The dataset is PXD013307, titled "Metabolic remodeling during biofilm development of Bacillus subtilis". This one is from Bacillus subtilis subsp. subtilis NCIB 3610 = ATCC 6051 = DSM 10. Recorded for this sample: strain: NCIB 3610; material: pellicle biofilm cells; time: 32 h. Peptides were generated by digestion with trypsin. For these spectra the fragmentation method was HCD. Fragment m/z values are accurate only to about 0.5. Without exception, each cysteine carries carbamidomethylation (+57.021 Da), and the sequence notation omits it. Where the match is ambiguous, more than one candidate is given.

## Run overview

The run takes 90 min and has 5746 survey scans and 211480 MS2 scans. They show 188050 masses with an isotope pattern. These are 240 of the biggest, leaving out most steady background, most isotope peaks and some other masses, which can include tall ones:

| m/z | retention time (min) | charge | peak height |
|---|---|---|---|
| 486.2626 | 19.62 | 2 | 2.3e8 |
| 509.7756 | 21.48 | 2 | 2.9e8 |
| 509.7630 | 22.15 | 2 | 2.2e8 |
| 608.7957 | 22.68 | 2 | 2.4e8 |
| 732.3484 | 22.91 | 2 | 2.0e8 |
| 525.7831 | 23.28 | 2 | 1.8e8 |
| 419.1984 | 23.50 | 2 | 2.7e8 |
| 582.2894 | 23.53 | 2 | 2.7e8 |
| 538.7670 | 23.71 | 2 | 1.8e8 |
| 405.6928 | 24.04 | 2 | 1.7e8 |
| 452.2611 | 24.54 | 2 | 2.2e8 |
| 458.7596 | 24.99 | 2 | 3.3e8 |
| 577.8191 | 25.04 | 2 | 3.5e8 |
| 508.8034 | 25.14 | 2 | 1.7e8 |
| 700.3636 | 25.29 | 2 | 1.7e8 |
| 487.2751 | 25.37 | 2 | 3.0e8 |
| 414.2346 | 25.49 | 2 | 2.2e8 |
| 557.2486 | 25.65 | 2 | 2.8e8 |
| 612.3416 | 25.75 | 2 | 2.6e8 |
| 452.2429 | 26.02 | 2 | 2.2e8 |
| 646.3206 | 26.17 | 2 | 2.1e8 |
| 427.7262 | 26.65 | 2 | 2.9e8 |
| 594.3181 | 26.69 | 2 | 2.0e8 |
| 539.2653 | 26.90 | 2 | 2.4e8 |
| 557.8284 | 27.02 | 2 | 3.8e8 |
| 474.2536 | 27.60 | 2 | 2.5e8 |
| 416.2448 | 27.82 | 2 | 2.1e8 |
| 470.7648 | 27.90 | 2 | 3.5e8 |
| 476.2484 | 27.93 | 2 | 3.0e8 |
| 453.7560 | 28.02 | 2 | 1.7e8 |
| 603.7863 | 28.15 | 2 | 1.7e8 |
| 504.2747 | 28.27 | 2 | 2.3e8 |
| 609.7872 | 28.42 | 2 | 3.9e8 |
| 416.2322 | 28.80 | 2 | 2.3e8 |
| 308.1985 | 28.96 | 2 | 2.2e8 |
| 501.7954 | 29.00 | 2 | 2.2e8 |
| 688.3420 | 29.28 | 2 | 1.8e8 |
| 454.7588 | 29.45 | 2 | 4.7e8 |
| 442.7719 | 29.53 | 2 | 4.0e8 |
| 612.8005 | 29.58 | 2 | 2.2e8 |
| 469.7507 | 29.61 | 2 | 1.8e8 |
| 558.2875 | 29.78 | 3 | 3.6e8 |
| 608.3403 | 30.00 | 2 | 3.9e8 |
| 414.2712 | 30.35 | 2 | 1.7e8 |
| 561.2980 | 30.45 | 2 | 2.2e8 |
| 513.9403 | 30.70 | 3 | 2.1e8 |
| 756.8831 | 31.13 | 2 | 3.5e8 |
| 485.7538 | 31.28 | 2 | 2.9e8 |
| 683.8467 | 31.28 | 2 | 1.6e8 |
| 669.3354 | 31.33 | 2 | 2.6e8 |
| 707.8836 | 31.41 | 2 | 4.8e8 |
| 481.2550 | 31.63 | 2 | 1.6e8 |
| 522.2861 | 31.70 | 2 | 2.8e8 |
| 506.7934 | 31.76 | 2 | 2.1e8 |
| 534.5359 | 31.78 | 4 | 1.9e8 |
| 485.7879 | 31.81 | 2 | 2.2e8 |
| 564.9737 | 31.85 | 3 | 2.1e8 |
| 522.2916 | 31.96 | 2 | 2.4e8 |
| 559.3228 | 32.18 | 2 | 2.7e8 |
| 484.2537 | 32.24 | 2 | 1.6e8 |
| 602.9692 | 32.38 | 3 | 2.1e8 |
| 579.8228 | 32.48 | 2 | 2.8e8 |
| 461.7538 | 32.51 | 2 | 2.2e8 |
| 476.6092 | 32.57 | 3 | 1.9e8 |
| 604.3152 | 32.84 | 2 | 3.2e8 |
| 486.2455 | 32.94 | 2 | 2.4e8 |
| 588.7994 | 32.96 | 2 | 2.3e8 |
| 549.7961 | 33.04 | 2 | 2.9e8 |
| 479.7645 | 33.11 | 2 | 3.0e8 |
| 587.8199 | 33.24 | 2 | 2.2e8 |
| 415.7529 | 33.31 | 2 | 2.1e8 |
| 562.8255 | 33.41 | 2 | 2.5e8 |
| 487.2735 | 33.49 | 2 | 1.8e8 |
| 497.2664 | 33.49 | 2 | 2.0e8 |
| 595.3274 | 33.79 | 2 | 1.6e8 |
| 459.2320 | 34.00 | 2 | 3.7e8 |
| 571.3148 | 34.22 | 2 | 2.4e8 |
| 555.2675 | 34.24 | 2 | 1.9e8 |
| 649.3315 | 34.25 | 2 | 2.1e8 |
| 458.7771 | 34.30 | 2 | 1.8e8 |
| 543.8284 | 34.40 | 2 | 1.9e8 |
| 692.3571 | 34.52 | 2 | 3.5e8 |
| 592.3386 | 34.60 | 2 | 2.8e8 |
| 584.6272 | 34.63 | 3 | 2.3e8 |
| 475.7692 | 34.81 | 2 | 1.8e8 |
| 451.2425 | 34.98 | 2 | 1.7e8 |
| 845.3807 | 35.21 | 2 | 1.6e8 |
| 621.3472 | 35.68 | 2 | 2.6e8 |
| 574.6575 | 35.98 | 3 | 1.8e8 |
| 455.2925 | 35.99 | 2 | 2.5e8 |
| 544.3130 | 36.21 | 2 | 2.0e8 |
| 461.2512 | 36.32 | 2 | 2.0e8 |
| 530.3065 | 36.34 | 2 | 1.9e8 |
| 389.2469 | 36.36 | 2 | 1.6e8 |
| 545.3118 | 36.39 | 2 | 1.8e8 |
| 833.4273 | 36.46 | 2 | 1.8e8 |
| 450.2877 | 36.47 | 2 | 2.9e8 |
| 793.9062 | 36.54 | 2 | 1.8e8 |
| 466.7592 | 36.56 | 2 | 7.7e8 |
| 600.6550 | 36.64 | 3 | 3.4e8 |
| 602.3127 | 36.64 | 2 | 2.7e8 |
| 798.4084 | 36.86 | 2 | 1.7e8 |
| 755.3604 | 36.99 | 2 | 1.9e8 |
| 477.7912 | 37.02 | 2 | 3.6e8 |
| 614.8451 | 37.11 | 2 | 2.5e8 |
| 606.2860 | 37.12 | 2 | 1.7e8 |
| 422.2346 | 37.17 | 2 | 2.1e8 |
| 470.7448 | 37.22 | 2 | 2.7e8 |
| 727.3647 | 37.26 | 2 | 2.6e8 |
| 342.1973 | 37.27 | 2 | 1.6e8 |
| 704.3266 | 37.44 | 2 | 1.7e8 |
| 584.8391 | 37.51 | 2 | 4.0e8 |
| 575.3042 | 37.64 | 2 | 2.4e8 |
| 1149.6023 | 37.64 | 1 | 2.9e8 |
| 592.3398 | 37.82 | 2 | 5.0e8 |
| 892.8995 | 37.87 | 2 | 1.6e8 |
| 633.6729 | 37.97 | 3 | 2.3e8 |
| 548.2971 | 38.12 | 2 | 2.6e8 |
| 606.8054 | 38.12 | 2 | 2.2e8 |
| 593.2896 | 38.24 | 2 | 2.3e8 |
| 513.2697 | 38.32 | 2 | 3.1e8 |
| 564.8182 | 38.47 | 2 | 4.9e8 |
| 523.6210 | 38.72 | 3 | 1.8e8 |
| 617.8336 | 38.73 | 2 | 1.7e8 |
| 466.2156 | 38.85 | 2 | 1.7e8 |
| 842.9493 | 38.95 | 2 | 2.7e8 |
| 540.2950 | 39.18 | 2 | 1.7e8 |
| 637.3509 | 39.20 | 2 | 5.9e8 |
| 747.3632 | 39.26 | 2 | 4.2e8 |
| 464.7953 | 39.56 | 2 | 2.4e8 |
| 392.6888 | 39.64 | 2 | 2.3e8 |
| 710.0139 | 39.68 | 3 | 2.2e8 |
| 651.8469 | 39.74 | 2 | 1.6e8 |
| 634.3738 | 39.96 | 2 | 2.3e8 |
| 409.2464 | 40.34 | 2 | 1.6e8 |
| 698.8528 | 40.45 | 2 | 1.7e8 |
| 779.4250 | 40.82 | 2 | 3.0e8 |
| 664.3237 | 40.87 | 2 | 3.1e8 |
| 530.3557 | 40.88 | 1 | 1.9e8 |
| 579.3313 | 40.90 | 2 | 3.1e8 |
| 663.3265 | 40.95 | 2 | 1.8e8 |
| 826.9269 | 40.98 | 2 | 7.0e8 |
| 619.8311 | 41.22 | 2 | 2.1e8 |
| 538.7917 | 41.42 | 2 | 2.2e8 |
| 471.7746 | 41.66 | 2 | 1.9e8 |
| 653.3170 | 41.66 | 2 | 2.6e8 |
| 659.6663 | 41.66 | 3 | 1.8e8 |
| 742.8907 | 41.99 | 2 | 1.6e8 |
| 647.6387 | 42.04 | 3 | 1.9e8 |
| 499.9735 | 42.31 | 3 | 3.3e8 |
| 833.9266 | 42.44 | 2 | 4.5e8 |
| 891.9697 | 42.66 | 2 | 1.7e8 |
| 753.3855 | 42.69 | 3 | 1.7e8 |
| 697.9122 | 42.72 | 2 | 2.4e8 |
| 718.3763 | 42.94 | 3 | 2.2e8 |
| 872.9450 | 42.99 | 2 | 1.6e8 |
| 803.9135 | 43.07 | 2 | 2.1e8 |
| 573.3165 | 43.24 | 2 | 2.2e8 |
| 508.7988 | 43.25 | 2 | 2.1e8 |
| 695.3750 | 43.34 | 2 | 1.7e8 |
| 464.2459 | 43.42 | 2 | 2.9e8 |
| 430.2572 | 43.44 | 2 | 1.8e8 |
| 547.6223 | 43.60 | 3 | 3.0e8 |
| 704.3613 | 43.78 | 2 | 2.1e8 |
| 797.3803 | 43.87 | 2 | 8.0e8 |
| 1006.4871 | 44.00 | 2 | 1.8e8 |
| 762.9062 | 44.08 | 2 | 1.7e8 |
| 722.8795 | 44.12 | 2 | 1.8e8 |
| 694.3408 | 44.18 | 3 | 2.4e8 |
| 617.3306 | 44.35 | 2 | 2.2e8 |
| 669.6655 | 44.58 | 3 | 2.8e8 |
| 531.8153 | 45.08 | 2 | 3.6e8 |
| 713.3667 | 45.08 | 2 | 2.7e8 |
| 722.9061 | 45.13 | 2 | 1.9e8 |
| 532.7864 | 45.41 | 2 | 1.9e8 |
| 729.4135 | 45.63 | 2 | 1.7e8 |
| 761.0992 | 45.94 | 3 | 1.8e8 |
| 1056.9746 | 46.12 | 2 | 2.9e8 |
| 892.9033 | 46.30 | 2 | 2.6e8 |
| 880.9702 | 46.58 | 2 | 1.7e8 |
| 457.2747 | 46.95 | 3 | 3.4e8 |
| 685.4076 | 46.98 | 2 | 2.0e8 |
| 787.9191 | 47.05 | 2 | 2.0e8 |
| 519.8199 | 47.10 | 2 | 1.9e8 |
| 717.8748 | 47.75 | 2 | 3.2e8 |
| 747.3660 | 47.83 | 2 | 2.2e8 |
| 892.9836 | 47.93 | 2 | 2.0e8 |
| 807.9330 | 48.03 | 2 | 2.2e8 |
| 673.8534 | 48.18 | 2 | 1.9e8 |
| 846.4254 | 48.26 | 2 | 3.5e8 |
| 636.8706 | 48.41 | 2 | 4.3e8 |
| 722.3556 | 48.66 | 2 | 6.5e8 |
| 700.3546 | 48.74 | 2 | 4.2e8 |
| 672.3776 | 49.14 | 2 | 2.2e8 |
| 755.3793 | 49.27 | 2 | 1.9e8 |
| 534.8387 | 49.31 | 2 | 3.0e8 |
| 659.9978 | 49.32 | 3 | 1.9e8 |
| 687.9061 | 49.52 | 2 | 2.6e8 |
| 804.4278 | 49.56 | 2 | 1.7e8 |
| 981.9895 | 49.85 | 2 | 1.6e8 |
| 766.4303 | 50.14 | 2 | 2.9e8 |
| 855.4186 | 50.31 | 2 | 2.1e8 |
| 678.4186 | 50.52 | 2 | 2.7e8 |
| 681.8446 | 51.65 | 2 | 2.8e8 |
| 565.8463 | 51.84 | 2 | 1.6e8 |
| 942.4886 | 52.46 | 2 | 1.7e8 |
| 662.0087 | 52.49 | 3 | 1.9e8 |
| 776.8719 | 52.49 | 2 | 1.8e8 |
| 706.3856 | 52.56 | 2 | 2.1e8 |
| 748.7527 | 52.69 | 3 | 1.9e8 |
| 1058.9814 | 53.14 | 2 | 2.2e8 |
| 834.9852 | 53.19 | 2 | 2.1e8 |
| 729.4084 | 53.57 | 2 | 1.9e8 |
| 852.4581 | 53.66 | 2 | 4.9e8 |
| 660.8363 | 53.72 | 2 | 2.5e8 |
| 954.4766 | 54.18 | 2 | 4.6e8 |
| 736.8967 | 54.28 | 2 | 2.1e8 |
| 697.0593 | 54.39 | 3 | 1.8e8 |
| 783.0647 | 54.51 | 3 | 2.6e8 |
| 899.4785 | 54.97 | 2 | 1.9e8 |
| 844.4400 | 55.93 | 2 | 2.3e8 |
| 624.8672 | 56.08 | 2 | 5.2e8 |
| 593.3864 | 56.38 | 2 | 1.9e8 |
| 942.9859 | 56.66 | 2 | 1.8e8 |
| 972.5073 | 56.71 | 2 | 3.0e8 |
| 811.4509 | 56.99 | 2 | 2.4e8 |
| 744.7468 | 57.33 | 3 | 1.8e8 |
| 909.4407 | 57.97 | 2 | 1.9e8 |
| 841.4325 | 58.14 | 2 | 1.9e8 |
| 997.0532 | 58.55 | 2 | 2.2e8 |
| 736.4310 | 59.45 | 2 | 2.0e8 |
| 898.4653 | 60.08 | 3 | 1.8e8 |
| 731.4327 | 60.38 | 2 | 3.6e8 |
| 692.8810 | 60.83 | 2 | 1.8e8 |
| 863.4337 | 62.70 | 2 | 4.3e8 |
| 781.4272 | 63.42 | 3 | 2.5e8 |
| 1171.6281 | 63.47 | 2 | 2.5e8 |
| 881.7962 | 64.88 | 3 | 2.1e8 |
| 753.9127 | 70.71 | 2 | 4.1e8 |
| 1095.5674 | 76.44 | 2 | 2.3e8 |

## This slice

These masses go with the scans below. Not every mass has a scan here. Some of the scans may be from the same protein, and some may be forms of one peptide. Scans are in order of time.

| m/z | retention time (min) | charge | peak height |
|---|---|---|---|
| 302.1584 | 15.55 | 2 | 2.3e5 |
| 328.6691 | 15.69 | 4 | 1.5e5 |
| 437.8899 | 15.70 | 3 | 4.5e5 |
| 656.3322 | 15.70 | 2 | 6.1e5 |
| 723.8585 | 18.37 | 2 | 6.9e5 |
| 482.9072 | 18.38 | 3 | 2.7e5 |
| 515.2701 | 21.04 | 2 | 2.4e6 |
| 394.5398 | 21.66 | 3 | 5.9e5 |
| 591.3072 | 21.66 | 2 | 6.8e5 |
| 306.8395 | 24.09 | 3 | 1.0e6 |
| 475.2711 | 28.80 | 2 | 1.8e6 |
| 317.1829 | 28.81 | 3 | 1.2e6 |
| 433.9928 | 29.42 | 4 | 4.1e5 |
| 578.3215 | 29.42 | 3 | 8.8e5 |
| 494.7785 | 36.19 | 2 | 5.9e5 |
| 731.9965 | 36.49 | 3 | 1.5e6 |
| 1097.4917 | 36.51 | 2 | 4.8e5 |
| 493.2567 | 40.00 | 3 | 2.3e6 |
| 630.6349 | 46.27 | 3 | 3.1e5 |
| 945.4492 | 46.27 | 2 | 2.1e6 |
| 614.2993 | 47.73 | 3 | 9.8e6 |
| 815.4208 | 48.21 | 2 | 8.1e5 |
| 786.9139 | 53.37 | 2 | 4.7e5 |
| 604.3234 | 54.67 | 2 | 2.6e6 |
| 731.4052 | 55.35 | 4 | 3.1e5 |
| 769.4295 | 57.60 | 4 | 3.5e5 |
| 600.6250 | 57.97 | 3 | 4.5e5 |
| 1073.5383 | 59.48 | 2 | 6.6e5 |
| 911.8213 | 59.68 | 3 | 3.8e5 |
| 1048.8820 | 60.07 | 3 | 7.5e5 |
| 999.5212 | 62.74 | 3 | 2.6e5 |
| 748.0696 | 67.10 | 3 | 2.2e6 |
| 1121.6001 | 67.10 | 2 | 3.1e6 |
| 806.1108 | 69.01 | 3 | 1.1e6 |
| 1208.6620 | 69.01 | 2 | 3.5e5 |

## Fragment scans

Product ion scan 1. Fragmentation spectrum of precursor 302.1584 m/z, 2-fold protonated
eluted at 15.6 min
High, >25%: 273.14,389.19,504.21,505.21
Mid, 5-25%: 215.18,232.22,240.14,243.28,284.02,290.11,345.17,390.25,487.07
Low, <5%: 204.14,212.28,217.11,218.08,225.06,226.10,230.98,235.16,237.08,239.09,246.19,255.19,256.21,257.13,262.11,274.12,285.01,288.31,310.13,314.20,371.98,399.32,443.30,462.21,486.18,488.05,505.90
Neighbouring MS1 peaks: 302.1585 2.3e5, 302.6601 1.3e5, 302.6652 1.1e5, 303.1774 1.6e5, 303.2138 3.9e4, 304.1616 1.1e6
Rank 1: not identified

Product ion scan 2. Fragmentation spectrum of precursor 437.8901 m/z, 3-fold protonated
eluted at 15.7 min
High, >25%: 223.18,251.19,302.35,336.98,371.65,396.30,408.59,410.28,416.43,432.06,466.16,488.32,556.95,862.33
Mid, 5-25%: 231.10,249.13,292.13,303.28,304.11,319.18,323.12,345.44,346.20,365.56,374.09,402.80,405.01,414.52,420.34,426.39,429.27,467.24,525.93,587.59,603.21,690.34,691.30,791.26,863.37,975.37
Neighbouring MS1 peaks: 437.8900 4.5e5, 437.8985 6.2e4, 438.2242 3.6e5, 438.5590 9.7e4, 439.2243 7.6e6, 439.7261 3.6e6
Rank 1: AQHLATSHYQR (confidence 99%)
Source protein: Uncharacterized protein YvbT (yvbT, O32254)
Assignments: y9+++ 371.65 | y3 466.16 | y7 862.33 | y9++ 556.95 | y8++ 488.32 | y6++ 396.30 | y7 13C 863.37 | y5 690.34 | y6 791.26 | y4 603.21 | y3 13C 467.24 | y8 975.37

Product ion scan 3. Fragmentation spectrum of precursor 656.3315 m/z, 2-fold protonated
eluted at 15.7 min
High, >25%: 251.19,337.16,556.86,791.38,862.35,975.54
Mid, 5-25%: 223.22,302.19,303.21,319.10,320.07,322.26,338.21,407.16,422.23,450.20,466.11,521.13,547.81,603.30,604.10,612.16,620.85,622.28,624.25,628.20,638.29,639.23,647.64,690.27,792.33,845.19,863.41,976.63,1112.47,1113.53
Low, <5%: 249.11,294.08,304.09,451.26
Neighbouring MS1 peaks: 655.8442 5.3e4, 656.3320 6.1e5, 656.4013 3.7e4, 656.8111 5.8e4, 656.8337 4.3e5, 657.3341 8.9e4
Same neutral mass as scan 2, in a different charge state and at about the same time. Recurring here: scan 2's y3, y4, y5, y6, y7, y8 and y9++.
Rank 1: AQHLATSHYQR (confidence 99%)
Source protein: Uncharacterized protein YvbT (yvbT, O32254)
Assignments: y9++ 556.86 | y7 862.35 | b3 337.16 | y8 975.54 | y6 791.38 | y7 13C 863.41 | b4 450.20 | y9 1112.47 | b3-H2O 319.10 | y4 603.30 | y5 690.27 | y8 13C 976.63 | y3 466.11 | y9 13C 1113.53 | b5 521.13 | y9-H2O++ 547.81 | y6 13C 792.33 | a4 422.23 | y10++ 620.85 | b6 622.28 | b4 13C 451.26

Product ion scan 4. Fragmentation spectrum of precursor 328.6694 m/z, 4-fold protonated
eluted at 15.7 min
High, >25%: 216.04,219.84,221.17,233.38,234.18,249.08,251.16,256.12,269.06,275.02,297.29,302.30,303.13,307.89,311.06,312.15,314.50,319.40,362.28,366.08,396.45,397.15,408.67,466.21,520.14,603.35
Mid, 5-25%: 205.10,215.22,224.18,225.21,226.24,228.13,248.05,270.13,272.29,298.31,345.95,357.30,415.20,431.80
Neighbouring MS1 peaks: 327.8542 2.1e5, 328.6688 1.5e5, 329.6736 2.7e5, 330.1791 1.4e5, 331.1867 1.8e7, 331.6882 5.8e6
The same neutral mass as scan 2, in a different charge state and at about the same time. Shared peaks include scan 2's y3, y4 and y6++.
Rank 1: AQHLATSHYQR (confidence 99%)
Source protein: Uncharacterized protein YvbT (yvbT, O32254)
Assignments: y3 466.21 | y2 303.13 | b6++ 312.15 | y6++ 396.45 | y4 603.35 | y5++ 345.95 | y7++ 431.80

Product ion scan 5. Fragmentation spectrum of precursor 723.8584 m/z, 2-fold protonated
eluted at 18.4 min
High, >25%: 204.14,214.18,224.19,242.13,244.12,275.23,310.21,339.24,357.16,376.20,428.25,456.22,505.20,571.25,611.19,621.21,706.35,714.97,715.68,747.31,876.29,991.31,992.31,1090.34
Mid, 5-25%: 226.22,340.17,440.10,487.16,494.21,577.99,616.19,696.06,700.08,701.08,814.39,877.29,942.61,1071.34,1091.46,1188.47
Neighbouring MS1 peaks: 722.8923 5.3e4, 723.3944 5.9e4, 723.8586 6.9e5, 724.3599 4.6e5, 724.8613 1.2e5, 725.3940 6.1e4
Rank 1: KIDVDENQETAGK (confidence 99%)
Source protein: Thioredoxin (trxA, P14949)
Assignments: y4 376.20 | y3 275.23 | y9 991.31 | y2 204.14 | p-H2O++ 714.97 | y8 876.29 | b3 357.16 | y10 1090.34 | y5 505.20 | b2 242.13 | b4 456.22 | y7 747.31 | a4 428.25 | b5 571.25 | b2-H2O 224.19 | y9 13C 992.31 | a2 214.18 | b3-H2O 339.24 | b7 814.39 | b9 1071.34 | y6-NH3 616.19 | y11-NH3 1188.47 | y10 13C 1091.46 | y8 13C 877.29 | y5-H2O or y9-H2O++ 487.16

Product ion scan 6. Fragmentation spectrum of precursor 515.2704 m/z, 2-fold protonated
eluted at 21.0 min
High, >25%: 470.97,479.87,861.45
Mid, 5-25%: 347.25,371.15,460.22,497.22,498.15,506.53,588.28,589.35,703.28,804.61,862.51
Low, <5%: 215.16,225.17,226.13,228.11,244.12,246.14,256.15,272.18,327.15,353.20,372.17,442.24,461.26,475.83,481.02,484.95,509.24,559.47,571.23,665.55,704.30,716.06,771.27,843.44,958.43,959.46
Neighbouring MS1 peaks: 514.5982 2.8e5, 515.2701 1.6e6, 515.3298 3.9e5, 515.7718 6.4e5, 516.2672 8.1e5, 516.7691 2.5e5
Rank 1: APGTDQLTAR (confidence 99%)
Source protein: Uncharacterized protein YvbT (yvbT, O32254)
Assignments: y9++ 479.87 | y8 861.45 | y9-H2O++ 470.97 | y5 588.28 | y7 804.61 | y6 703.28 | y8 13C 862.51 | y4 460.22 | p-H2O++ 506.53 | y3 347.25 | y5 13C 589.35 | y9 958.43 | y8-H2O 843.44 | b3 226.13 | y2 246.14 | y6 13C 704.30 | y4 13C 461.26 | y5-NH3 571.23 | b4 327.15 | y2-H2O 228.11 | y9 13C 959.46

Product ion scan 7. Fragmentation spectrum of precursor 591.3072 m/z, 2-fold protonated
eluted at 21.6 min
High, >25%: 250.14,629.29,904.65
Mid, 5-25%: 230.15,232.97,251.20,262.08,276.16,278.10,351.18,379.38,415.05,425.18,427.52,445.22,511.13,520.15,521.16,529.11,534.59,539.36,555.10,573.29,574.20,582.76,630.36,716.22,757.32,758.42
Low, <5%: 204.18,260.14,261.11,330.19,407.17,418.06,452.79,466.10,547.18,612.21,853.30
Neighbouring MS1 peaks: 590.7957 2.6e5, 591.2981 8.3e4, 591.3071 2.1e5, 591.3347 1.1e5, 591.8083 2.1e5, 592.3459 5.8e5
Rank 1: NYFKPSGNVR (confidence 99%)
Source protein: Uncharacterized protein YvbT (yvbT, O32254)
Assignments: y6 629.29 | a2 250.14 | y8 904.65 | b2 278.10 | y7 757.32 | b3 425.18 | y6 13C 630.36 | y7++ 379.38 | y4 445.22 | y7 13C 758.42 | b2-NH3 261.11 | b2-H2O 260.14 | b3-H2O 407.17 | y6-NH3 612.21 | y8++ 452.79

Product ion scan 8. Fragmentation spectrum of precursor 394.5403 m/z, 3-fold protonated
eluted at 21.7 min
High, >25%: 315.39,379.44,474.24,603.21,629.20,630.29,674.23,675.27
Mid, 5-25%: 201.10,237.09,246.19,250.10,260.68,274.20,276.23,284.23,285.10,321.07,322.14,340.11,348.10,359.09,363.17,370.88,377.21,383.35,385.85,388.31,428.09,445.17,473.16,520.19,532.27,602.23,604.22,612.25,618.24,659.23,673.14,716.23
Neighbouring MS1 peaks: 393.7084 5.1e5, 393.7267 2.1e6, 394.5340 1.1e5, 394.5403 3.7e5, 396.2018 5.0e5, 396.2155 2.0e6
The same neutral mass as scan 7, in a different charge state and at about the same time. Recurring here: that scan's y4, y6 and y7++.
Rank 1: NYFKPSGNVR (confidence 99%)
Source protein: Uncharacterized protein YvbT (yvbT, O32254)
Assignments: y6 629.20 | y6 13C 630.29 | y7++ 379.44 | y6++ 315.39 | a2 250.10 | y5 532.27 | y4 445.17 | y3 388.31 | y2 274.20

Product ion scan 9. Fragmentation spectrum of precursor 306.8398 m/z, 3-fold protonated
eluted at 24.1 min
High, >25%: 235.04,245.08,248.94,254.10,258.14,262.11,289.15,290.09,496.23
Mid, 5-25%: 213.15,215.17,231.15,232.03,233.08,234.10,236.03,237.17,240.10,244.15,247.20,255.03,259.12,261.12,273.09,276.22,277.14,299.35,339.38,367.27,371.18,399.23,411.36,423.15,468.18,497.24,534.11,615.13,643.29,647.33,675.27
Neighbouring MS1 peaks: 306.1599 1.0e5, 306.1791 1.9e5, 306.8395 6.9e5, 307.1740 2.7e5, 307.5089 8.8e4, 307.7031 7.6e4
Rank 1: no peptide assigned

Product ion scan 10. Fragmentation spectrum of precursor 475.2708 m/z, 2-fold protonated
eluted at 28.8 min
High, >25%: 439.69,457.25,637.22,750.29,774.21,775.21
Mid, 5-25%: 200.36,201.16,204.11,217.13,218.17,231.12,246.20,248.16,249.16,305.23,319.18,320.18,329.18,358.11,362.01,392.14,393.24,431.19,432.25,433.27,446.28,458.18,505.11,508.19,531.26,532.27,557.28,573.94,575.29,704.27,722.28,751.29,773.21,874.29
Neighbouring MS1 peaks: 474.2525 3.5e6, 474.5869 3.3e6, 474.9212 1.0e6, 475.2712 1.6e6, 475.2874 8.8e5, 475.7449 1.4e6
Rank 1: AKLEDFVK (confidence 99%)
Source protein: Uncharacterized protein YvbT (yvbT, O32254)
Assignments: y6 750.29 | y7++ 439.69 | y5 637.22 | y6 13C 751.29 | y2 246.20 | y5++ 319.18 | y3 393.24 | y4 508.19 | b5 557.28 | b6 704.27

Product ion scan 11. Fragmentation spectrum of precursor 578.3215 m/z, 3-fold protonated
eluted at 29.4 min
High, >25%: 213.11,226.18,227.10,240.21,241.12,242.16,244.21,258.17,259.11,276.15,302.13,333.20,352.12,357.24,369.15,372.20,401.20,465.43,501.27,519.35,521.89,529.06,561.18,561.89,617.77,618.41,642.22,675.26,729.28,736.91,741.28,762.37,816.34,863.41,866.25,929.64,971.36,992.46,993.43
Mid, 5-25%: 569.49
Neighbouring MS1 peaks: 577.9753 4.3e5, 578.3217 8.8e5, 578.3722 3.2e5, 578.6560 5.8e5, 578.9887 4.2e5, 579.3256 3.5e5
Rank 1: LKDGEVVETSVGFKPK (confidence 98%)
Source protein: Thioredoxin (trxA, P14949)
Assignments: y2 244.21 | b6 642.22 | y7 762.37 | y6 675.26 | y4-H2O 501.27 | y8 863.41 | y3 372.20 | y9 992.46 | b7 741.28 | b3 357.24 | y4 519.35 | b9 971.36

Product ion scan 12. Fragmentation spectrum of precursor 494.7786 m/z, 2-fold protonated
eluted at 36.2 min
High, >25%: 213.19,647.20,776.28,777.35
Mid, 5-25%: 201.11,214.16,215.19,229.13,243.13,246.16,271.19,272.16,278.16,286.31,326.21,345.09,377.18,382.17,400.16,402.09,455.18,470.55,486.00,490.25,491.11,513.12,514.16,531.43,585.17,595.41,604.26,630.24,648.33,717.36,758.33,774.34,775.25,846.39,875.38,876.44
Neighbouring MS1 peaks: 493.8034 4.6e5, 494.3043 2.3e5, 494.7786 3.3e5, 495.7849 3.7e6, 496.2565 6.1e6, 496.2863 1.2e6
Rank 1: AAELGGIVMK (confidence 90%)
Source protein: Acetyl-CoA acetyltransferase (mmgA, P45855)
Assignments: y6 604.26 | y3 377.18 | y7 717.36 | b3 272.16 | y8 846.39 | p-H2O++ 486.00 | y4 490.25 | y2 278.16

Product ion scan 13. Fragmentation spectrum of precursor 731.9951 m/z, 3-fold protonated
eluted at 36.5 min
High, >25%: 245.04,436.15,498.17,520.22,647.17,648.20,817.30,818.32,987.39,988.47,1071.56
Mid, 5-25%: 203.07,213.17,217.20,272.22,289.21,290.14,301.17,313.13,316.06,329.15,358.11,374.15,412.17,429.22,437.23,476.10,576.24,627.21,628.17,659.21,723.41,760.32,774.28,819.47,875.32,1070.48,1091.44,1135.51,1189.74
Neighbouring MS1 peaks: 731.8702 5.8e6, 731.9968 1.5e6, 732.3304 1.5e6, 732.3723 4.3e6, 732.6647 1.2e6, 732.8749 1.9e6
Rank 1: TTQADEIMVNSETFEHADR (confidence 90%)
Source protein: Uncharacterized protein YvbT (yvbT, O32254)
Assignments: y8-NH3 or y17-H2O++ 987.39 | y4 498.17 | a4 374.15 | y2 290.14 | b2 203.07 | y7 875.32 | b3-H2O 313.13 | b6-H2O 628.17 | y9 1091.44 | y6 774.28 | y5 627.21

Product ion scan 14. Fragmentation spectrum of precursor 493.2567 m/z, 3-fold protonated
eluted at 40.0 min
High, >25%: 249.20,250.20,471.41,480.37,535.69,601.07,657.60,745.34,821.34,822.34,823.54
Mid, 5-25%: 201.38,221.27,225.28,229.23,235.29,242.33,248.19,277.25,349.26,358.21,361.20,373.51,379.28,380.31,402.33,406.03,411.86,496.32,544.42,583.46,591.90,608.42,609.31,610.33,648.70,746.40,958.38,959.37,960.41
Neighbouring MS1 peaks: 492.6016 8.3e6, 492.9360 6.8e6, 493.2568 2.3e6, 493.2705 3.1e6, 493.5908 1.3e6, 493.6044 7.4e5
Rank 1: VYPMEIPMDVRK (confidence 90%)
Source protein: Uncharacterized protein YtmB (ytmB, O34365)
Assignments: y6+++ 249.20 | b11-H2O++ 657.60 | y6 745.34 | a2 235.29 | b6-H2O++ 358.21 | y10+++ 406.03 | y10++ 608.42 | y3 402.33 | y6++ or y9+++ 373.51 | y6 13C 746.40

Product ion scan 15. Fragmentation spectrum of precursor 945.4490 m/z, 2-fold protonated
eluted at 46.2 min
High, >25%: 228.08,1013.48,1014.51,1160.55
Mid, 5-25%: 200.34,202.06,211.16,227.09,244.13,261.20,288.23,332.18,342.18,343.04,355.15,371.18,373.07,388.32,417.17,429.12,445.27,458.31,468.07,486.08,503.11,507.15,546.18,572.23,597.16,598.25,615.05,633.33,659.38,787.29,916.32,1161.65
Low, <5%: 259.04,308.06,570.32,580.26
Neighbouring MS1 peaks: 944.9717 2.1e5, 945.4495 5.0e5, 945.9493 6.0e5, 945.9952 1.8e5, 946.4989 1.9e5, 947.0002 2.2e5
Rank 1: NINSGEDFPEQLEELR (confidence 99%)
Source protein: Uncharacterized protein YvbT (yvbT, O32254)
Assignments: y8 1013.48 | y9 1160.55 | b2 228.08 | y8 13C 1014.51 | y4 546.18 | y9 13C 1161.65 | y5 659.38 | y2 288.23 | a2 200.34 | y6 787.29 | b3 342.18 | y3 417.17 | b5 486.08 | b5-H2O 468.07 | y7 916.32 | a5 458.31 | b6-H2O 597.16 | b6 615.05 | b2-NH3 211.16 | y8++ 507.15 | b4 429.12

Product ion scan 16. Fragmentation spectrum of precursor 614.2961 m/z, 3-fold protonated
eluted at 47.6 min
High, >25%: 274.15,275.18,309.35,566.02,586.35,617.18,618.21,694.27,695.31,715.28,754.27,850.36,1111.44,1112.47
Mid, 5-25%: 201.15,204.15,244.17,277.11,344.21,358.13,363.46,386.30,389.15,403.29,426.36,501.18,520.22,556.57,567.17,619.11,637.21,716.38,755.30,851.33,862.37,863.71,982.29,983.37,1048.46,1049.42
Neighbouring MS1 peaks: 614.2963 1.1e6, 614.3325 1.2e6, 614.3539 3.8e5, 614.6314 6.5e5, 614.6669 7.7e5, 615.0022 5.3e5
Rank 1: DGYRVYPMEIPMDVR (confidence 99%)
Source protein: Uncharacterized protein YtmB (ytmB, O34365)
Assignments: y5 617.18 | y2 274.15 | y5++ 309.35 | y5 13C 618.21 | b9 1111.44 | b6 754.27 | b9++ 556.57 | b7++ 426.36 | b6 13C 755.30 | y4 520.22 | y3 389.15 | y14++ 863.71 | b8 982.29

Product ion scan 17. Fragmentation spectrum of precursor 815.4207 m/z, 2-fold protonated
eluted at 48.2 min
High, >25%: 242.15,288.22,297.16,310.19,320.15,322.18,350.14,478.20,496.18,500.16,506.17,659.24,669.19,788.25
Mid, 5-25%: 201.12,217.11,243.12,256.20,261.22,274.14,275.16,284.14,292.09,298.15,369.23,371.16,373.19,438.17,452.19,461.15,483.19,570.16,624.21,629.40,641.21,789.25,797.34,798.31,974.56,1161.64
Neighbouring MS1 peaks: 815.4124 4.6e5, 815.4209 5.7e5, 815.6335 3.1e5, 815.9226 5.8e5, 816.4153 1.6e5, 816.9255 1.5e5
Rank 1: LAGMPWSVPSETLNK (confidence 90%)
Source protein: Acetyl-CoA acetyltransferase (mmgA, P45855)
Assignments: b3 242.15 | y7 788.25 | y11++ 629.40 | y9 974.56 | y7 13C 789.25 | b5-H2O 452.19 | y2 261.22 | b4 373.19

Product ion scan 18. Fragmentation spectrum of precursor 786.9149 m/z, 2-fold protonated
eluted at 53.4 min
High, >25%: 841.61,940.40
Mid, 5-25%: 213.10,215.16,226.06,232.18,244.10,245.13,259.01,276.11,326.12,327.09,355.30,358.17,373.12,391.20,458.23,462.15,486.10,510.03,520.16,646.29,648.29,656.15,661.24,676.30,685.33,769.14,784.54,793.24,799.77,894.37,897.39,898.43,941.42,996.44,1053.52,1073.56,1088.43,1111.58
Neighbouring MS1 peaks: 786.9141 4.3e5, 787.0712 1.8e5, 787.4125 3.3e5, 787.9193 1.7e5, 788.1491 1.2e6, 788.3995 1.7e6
Rank 1: FQDEIVPVNWIGR (confidence 99%)
Source protein: Acetyl-CoA acetyltransferase (mmgA, P45855)
Assignments: y7 841.61 | y8 940.40 | b3-H2O 373.12 | y2 232.18 | b2 276.11 | b3 391.20 | b4 520.16 | y9 1053.52 | y8 13C 941.42 | b2-NH3 259.01 | y2-NH3 215.16

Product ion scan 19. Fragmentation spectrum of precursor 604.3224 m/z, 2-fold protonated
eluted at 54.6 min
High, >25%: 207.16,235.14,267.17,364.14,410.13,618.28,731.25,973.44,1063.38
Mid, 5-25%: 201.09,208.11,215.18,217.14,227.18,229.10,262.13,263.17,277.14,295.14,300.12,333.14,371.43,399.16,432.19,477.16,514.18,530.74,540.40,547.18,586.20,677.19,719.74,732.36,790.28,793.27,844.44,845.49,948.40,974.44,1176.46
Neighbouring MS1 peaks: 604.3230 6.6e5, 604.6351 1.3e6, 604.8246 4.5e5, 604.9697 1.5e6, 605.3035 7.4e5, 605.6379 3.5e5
Rank 1: SFEIIADVWK (confidence 99%)
Source protein: Uncharacterized protein YvbT (yvbT, O32254)
Assignments: a2 207.16 | b2 235.14 | y6 731.25 | b3 364.14 | y5 618.28 | y8 973.44 | y7 844.44 | y2 333.14 | y4 547.18 | y8 13C 974.44 | y6 13C 732.36 | y7 13C 845.49 | y3 432.19 | b4 477.16 | b2-H2O 217.14

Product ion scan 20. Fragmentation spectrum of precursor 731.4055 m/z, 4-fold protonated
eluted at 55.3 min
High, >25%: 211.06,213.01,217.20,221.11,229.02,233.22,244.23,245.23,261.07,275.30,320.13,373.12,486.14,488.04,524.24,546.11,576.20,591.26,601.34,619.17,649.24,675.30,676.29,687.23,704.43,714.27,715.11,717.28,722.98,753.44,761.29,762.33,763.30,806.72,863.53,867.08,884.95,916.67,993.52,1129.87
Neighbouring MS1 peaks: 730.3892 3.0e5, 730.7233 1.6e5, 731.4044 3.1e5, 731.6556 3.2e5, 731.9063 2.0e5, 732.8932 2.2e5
Relative to scan 11, the neutral mass is about 1189.65 Da heavier. Recurring here: scan 11's y2, y6, y7 and y8.
Rank 1: YGVM[Oxidation]SIPTLLVLKDGEVVETSVGFKPK (confidence 90%)
Source protein: Thioredoxin (trxA, P14949)
Assignments: y2 244.23 | y5 576.20 | b2 221.11 | y7 762.33 | y16++ or b16++ 867.08 | y6 675.30 | y18+++ or b6-H2O 649.24 | y17++ or b17++ 916.67 | b3 320.13 | y8 863.53

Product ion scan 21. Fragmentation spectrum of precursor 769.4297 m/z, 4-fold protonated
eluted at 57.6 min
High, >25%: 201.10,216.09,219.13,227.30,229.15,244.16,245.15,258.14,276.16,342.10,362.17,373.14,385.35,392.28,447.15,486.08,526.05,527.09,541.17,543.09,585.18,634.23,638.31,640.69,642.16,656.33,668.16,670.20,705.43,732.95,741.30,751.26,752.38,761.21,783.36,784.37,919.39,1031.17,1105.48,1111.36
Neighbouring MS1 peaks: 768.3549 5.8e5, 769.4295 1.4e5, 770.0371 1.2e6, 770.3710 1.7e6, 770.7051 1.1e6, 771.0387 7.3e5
Rank 1: not identified

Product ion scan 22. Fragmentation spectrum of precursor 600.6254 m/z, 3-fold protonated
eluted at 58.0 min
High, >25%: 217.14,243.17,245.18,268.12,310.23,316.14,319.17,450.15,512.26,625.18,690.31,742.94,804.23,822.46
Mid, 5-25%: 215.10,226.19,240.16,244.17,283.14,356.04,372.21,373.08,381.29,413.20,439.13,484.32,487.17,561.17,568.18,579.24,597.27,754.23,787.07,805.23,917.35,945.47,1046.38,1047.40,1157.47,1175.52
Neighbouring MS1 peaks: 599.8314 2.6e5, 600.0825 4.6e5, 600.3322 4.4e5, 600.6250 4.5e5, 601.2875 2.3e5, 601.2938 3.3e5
Rank 1: MIAPVLEELD[Dehydrated]QEMGDK (confidence 75%) or MIAPVLEE[Dehydrated]LDQEMGDK (confidence 10%)
The doubt is over which residue is modified.
Source protein: Thioredoxin (trxA, P14949)
Assignments for the first candidate: a2 217.14 | b5 512.26 | b2 245.18 | y4 450.15 | y7 804.23 | y3 319.17 | b3 316.14 | y13++ 742.94 | y9 1046.38 | y8 917.35 | b4 413.20 | y5 579.24 | y10-H2O 1157.47 | y5-H2O 561.17 | y9 13C 1047.40 | y10 1175.52

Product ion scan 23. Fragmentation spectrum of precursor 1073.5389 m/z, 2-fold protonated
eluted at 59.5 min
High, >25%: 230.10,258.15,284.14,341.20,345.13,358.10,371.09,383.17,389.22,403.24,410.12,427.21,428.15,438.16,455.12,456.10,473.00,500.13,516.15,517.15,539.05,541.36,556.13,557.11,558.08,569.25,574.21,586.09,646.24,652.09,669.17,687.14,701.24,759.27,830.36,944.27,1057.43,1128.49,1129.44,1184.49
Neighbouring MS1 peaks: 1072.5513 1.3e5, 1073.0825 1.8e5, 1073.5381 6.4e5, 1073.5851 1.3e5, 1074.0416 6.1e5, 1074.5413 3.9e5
Rank 1: GANDDITPAYALNALEQIEK (confidence 99%)
Source protein: Ribokinase (rbsK, P36945)
Assignments: y8 944.27 | y10 1128.49 | b5 473.00 | b4 358.10 | b7 687.14 | b7-H2O 669.17 | y5 646.24 | b6 586.09 | y9 1057.43 | y6 759.27 | y7 830.36 | y4 517.15 | y3 389.22 | y10 13C 1129.44

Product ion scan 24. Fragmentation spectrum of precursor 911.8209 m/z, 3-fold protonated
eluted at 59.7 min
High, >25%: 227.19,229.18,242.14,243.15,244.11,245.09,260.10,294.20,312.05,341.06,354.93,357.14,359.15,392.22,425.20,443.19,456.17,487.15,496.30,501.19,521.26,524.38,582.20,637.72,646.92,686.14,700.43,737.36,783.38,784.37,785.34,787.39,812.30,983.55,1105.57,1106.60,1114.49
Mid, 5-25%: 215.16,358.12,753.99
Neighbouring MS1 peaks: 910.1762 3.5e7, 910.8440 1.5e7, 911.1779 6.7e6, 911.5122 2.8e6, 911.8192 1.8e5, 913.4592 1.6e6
Rank 1: IDVDENQETAGKYGVMSIPTLLVLK (confidence 90%)
Source protein: Thioredoxin (trxA, P14949)
Assignments: y7 783.38 | b2 229.18 | y7 13C 784.37 | y3 359.15 | y2-H2O 242.14 | b4-H2O 425.20 | y2 260.10 | b4 443.19 | y10 1114.49 | y7++ 392.22 | y14+++ 521.26 | b6 686.14 | y9 983.55

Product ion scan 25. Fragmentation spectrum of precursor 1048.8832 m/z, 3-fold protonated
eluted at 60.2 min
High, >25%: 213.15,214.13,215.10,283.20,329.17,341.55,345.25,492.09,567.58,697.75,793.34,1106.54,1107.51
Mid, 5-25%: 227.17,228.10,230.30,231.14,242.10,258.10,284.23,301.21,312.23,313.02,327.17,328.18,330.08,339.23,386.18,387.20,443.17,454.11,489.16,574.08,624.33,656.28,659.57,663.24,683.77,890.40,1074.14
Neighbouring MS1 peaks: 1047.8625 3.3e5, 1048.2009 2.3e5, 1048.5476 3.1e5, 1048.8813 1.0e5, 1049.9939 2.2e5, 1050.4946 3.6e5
Rank 1: VGSGGIMLPNHSSLVIAEQFGTLETLYPGR isolated at M+1 (confidence 60%)
Source protein: Uncharacterized protein YvbT (yvbT, O32254), if the peptide is right
Assignments: y3 329.17 | y2-H2O 214.13 | y4 492.09 | y10 1106.54 | y10 13C 1107.51 | b4-H2O 283.20 | a6 443.17 | y3-NH3 312.23 | b4 301.21

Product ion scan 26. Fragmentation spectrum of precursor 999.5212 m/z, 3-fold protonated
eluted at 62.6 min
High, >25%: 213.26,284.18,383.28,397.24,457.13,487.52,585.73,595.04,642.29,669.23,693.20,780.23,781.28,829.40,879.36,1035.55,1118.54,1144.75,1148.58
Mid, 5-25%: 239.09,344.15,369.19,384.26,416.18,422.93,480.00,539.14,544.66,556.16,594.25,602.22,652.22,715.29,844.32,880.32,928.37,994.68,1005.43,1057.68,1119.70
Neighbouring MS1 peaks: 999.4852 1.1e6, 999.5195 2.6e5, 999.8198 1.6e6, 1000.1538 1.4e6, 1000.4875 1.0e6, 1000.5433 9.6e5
Rank 1: unassigned

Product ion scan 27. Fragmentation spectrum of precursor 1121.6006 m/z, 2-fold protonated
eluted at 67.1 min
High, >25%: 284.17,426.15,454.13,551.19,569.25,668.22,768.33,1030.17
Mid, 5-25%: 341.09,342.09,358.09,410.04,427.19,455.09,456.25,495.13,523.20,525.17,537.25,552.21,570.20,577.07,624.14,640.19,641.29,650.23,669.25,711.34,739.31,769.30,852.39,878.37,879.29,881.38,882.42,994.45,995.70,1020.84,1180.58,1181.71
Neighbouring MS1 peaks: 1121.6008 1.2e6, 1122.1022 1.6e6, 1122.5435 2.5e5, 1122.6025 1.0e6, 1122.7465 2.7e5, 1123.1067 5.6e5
Rank 1: AIPGEGIDVPIWLLGSSGFSAR (confidence 90%)
Source protein: Uncharacterized protein YvbT (yvbT, O32254)
Assignments: y8 768.33 | y9 881.38 | y11 1180.58 | y8 13C 769.30 | y10 994.45 | y9 13C 882.42 | b9 852.39 | b6 525.17 | y7 711.34 | y6 624.14 | y5 537.25

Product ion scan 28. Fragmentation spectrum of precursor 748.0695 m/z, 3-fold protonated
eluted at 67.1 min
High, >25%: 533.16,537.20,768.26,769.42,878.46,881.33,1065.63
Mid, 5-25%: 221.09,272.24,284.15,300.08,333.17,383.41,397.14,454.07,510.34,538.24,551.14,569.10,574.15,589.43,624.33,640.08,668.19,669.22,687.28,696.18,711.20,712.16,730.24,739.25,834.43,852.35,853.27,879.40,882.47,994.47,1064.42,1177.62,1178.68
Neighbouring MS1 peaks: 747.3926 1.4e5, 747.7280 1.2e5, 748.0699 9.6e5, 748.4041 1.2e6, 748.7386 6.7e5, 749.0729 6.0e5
The same neutral mass as scan 27, at another charge and at about the same time. Recurring here: that scan's b9, y5, y6, y7, y8, y9 and y10.
Rank 1: AIPGEGIDVPIWLLGSSGFSAR (confidence 90%)
Source protein: Uncharacterized protein YvbT (yvbT, O32254)
Assignments: y8 768.26 | y8 13C 769.42 | y9 881.33 | y5 537.20 | y7 711.20 | b9-H2O 834.43 | y6 624.33 | y7 13C 712.16 | y10 994.47 | b17++ 853.27 | b9 852.35 | y3 333.17 | y13++ 696.18 | y5 13C 538.24

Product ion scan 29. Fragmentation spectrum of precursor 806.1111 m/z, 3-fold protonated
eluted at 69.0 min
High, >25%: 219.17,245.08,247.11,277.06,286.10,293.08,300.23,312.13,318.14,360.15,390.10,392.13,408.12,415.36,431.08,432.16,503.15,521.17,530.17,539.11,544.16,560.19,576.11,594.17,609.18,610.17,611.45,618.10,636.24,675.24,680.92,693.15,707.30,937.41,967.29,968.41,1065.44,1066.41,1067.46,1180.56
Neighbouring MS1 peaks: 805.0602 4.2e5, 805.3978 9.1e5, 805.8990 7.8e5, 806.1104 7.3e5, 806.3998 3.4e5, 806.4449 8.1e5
Rank 1: DTLLSVLNLSPVVQGGTIAESFR (confidence 60%)
Source protein: Uncharacterized protein YvbT (yvbT, O32254), if the peptide is right
Assignments: y9 937.41 | b5 530.17 | y5 609.18 | y10 1065.44 | y13++ 680.92

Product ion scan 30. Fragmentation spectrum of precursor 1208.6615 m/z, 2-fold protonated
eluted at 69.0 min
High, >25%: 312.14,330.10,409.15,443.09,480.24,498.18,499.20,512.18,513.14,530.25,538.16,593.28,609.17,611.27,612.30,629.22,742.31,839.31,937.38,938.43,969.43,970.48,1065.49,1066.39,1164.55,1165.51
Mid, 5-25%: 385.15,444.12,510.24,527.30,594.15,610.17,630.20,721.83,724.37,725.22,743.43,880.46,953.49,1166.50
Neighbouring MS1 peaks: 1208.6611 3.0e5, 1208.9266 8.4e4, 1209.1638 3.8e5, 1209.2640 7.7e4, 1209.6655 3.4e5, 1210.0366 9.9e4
Rank 1: DTLLSVLNLSPVVQGGTIAESFR (confidence 99%)
Source protein: Uncharacterized protein YvbT (yvbT, O32254)
Assignments: b6-H2O 611.27 | b3-H2O 312.14 | b3 330.10 | y9 937.38 | y3 409.15 | b5-H2O 512.18 | y5 609.17 | b4 443.09 | y10 1065.49 | y9 13C 938.43 | y11 1164.55 | b9 969.43 | b6-H2O 13C 612.30 | b6 629.22 | b7 742.31 | b5 530.25 | y11 13C 1165.51 | b8-NH3 839.31 | y4 538.16 | y8 880.46 | b7-H2O 724.37 | y5 13C 610.17 | b4 13C 444.12 | b7 13C 743.43

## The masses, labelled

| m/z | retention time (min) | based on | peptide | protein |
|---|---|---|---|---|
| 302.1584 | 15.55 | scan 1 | unknown | - |
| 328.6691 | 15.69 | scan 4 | AQHLATSHYQR | yvbT |
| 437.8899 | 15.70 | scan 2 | AQHLATSHYQR | yvbT |
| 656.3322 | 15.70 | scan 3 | AQHLATSHYQR | yvbT |
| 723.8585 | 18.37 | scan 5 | KIDVDENQETAGK | trxA |
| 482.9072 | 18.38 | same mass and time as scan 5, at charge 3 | KIDVDENQETAGK | trxA |
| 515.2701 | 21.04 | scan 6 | APGTDQLTAR | yvbT |
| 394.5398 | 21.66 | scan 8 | NYFKPSGNVR | yvbT |
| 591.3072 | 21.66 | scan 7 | NYFKPSGNVR | yvbT |
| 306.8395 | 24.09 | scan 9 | unknown | - |
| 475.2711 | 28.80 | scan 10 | AKLEDFVK | yvbT |
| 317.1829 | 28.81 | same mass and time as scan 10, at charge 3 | AKLEDFVK | yvbT |
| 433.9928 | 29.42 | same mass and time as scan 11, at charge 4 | LKDGEVVETSVGFKPK | trxA |
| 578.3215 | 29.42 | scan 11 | LKDGEVVETSVGFKPK | trxA |
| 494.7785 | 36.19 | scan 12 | AAELGGIVMK | mmgA |
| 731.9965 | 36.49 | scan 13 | TTQADEIMVNSETFEHADR | yvbT |
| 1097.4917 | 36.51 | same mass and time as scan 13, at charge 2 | TTQADEIMVNSETFEHADR | yvbT |
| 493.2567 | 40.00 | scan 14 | VYPMEIPMDVRK | ytmB |
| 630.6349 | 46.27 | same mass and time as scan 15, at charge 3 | NINSGEDFPEQLEELR | yvbT |
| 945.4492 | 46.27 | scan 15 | NINSGEDFPEQLEELR | yvbT |
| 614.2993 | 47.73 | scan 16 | DGYRVYPMEIPMDVR | ytmB |
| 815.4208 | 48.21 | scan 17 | LAGMPWSVPSETLNK | mmgA |
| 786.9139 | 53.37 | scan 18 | FQDEIVPVNWIGR | mmgA |
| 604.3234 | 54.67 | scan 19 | SFEIIADVWK | yvbT |
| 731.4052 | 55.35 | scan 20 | YGVM[Oxidation]SIPTLLVLKDGEVVETSVGFKPK | trxA |
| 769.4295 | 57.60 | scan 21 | unknown | - |
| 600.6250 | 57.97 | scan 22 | MIAPVLEELD[Dehydrated]QEMGDK (site uncertain) | trxA |
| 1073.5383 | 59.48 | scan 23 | GANDDITPAYALNALEQIEK | rbsK |
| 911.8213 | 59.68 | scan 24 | IDVDENQETAGKYGVMSIPTLLVLK | trxA |
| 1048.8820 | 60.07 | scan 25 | VGSGGIMLPNHSSLVIAEQFGTLETLYPGR isolated at M+1 (uncertain) | yvbT, if the peptide is right |
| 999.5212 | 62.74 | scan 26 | unknown | - |
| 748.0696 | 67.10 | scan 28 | AIPGEGIDVPIWLLGSSGFSAR | yvbT |
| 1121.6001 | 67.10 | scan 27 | AIPGEGIDVPIWLLGSSGFSAR | yvbT |
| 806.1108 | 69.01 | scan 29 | DTLLSVLNLSPVVQGGTIAESFR (uncertain) | yvbT, if the peptide is right |
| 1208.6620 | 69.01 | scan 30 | DTLLSVLNLSPVVQGGTIAESFR | yvbT |

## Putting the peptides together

- Scans 2, 3, 4, 6, 7, 8, 10, 13, 15, 19, 27, 28 and 30: 9 peptides of Uncharacterized protein YvbT (yvbT, O32254). These scans cover residues 8-30, 116-125, 130-155, 160-181, 238-248, 296-322 and 325-334 of its 336 residues. Scans 25 and 29 may belong here too.
- Scans 5, 11, 20, 22 and 24: 5 peptides of Thioredoxin (trxA, P14949). These scans cover residues 34-49 and 54-93 of its 104 residues.
- Scans 12, 17 and 18: 3 peptides of Acetyl-CoA acetyltransferase (mmgA, P45855). These scans cover residues 26-35, 72-86 and 195-207 of its 393 residues.
- Scans 14 and 16: 2 peptides of Uncharacterized protein YtmB (ytmB, O34365). These scans cover residues 30-45 of its 80 residues.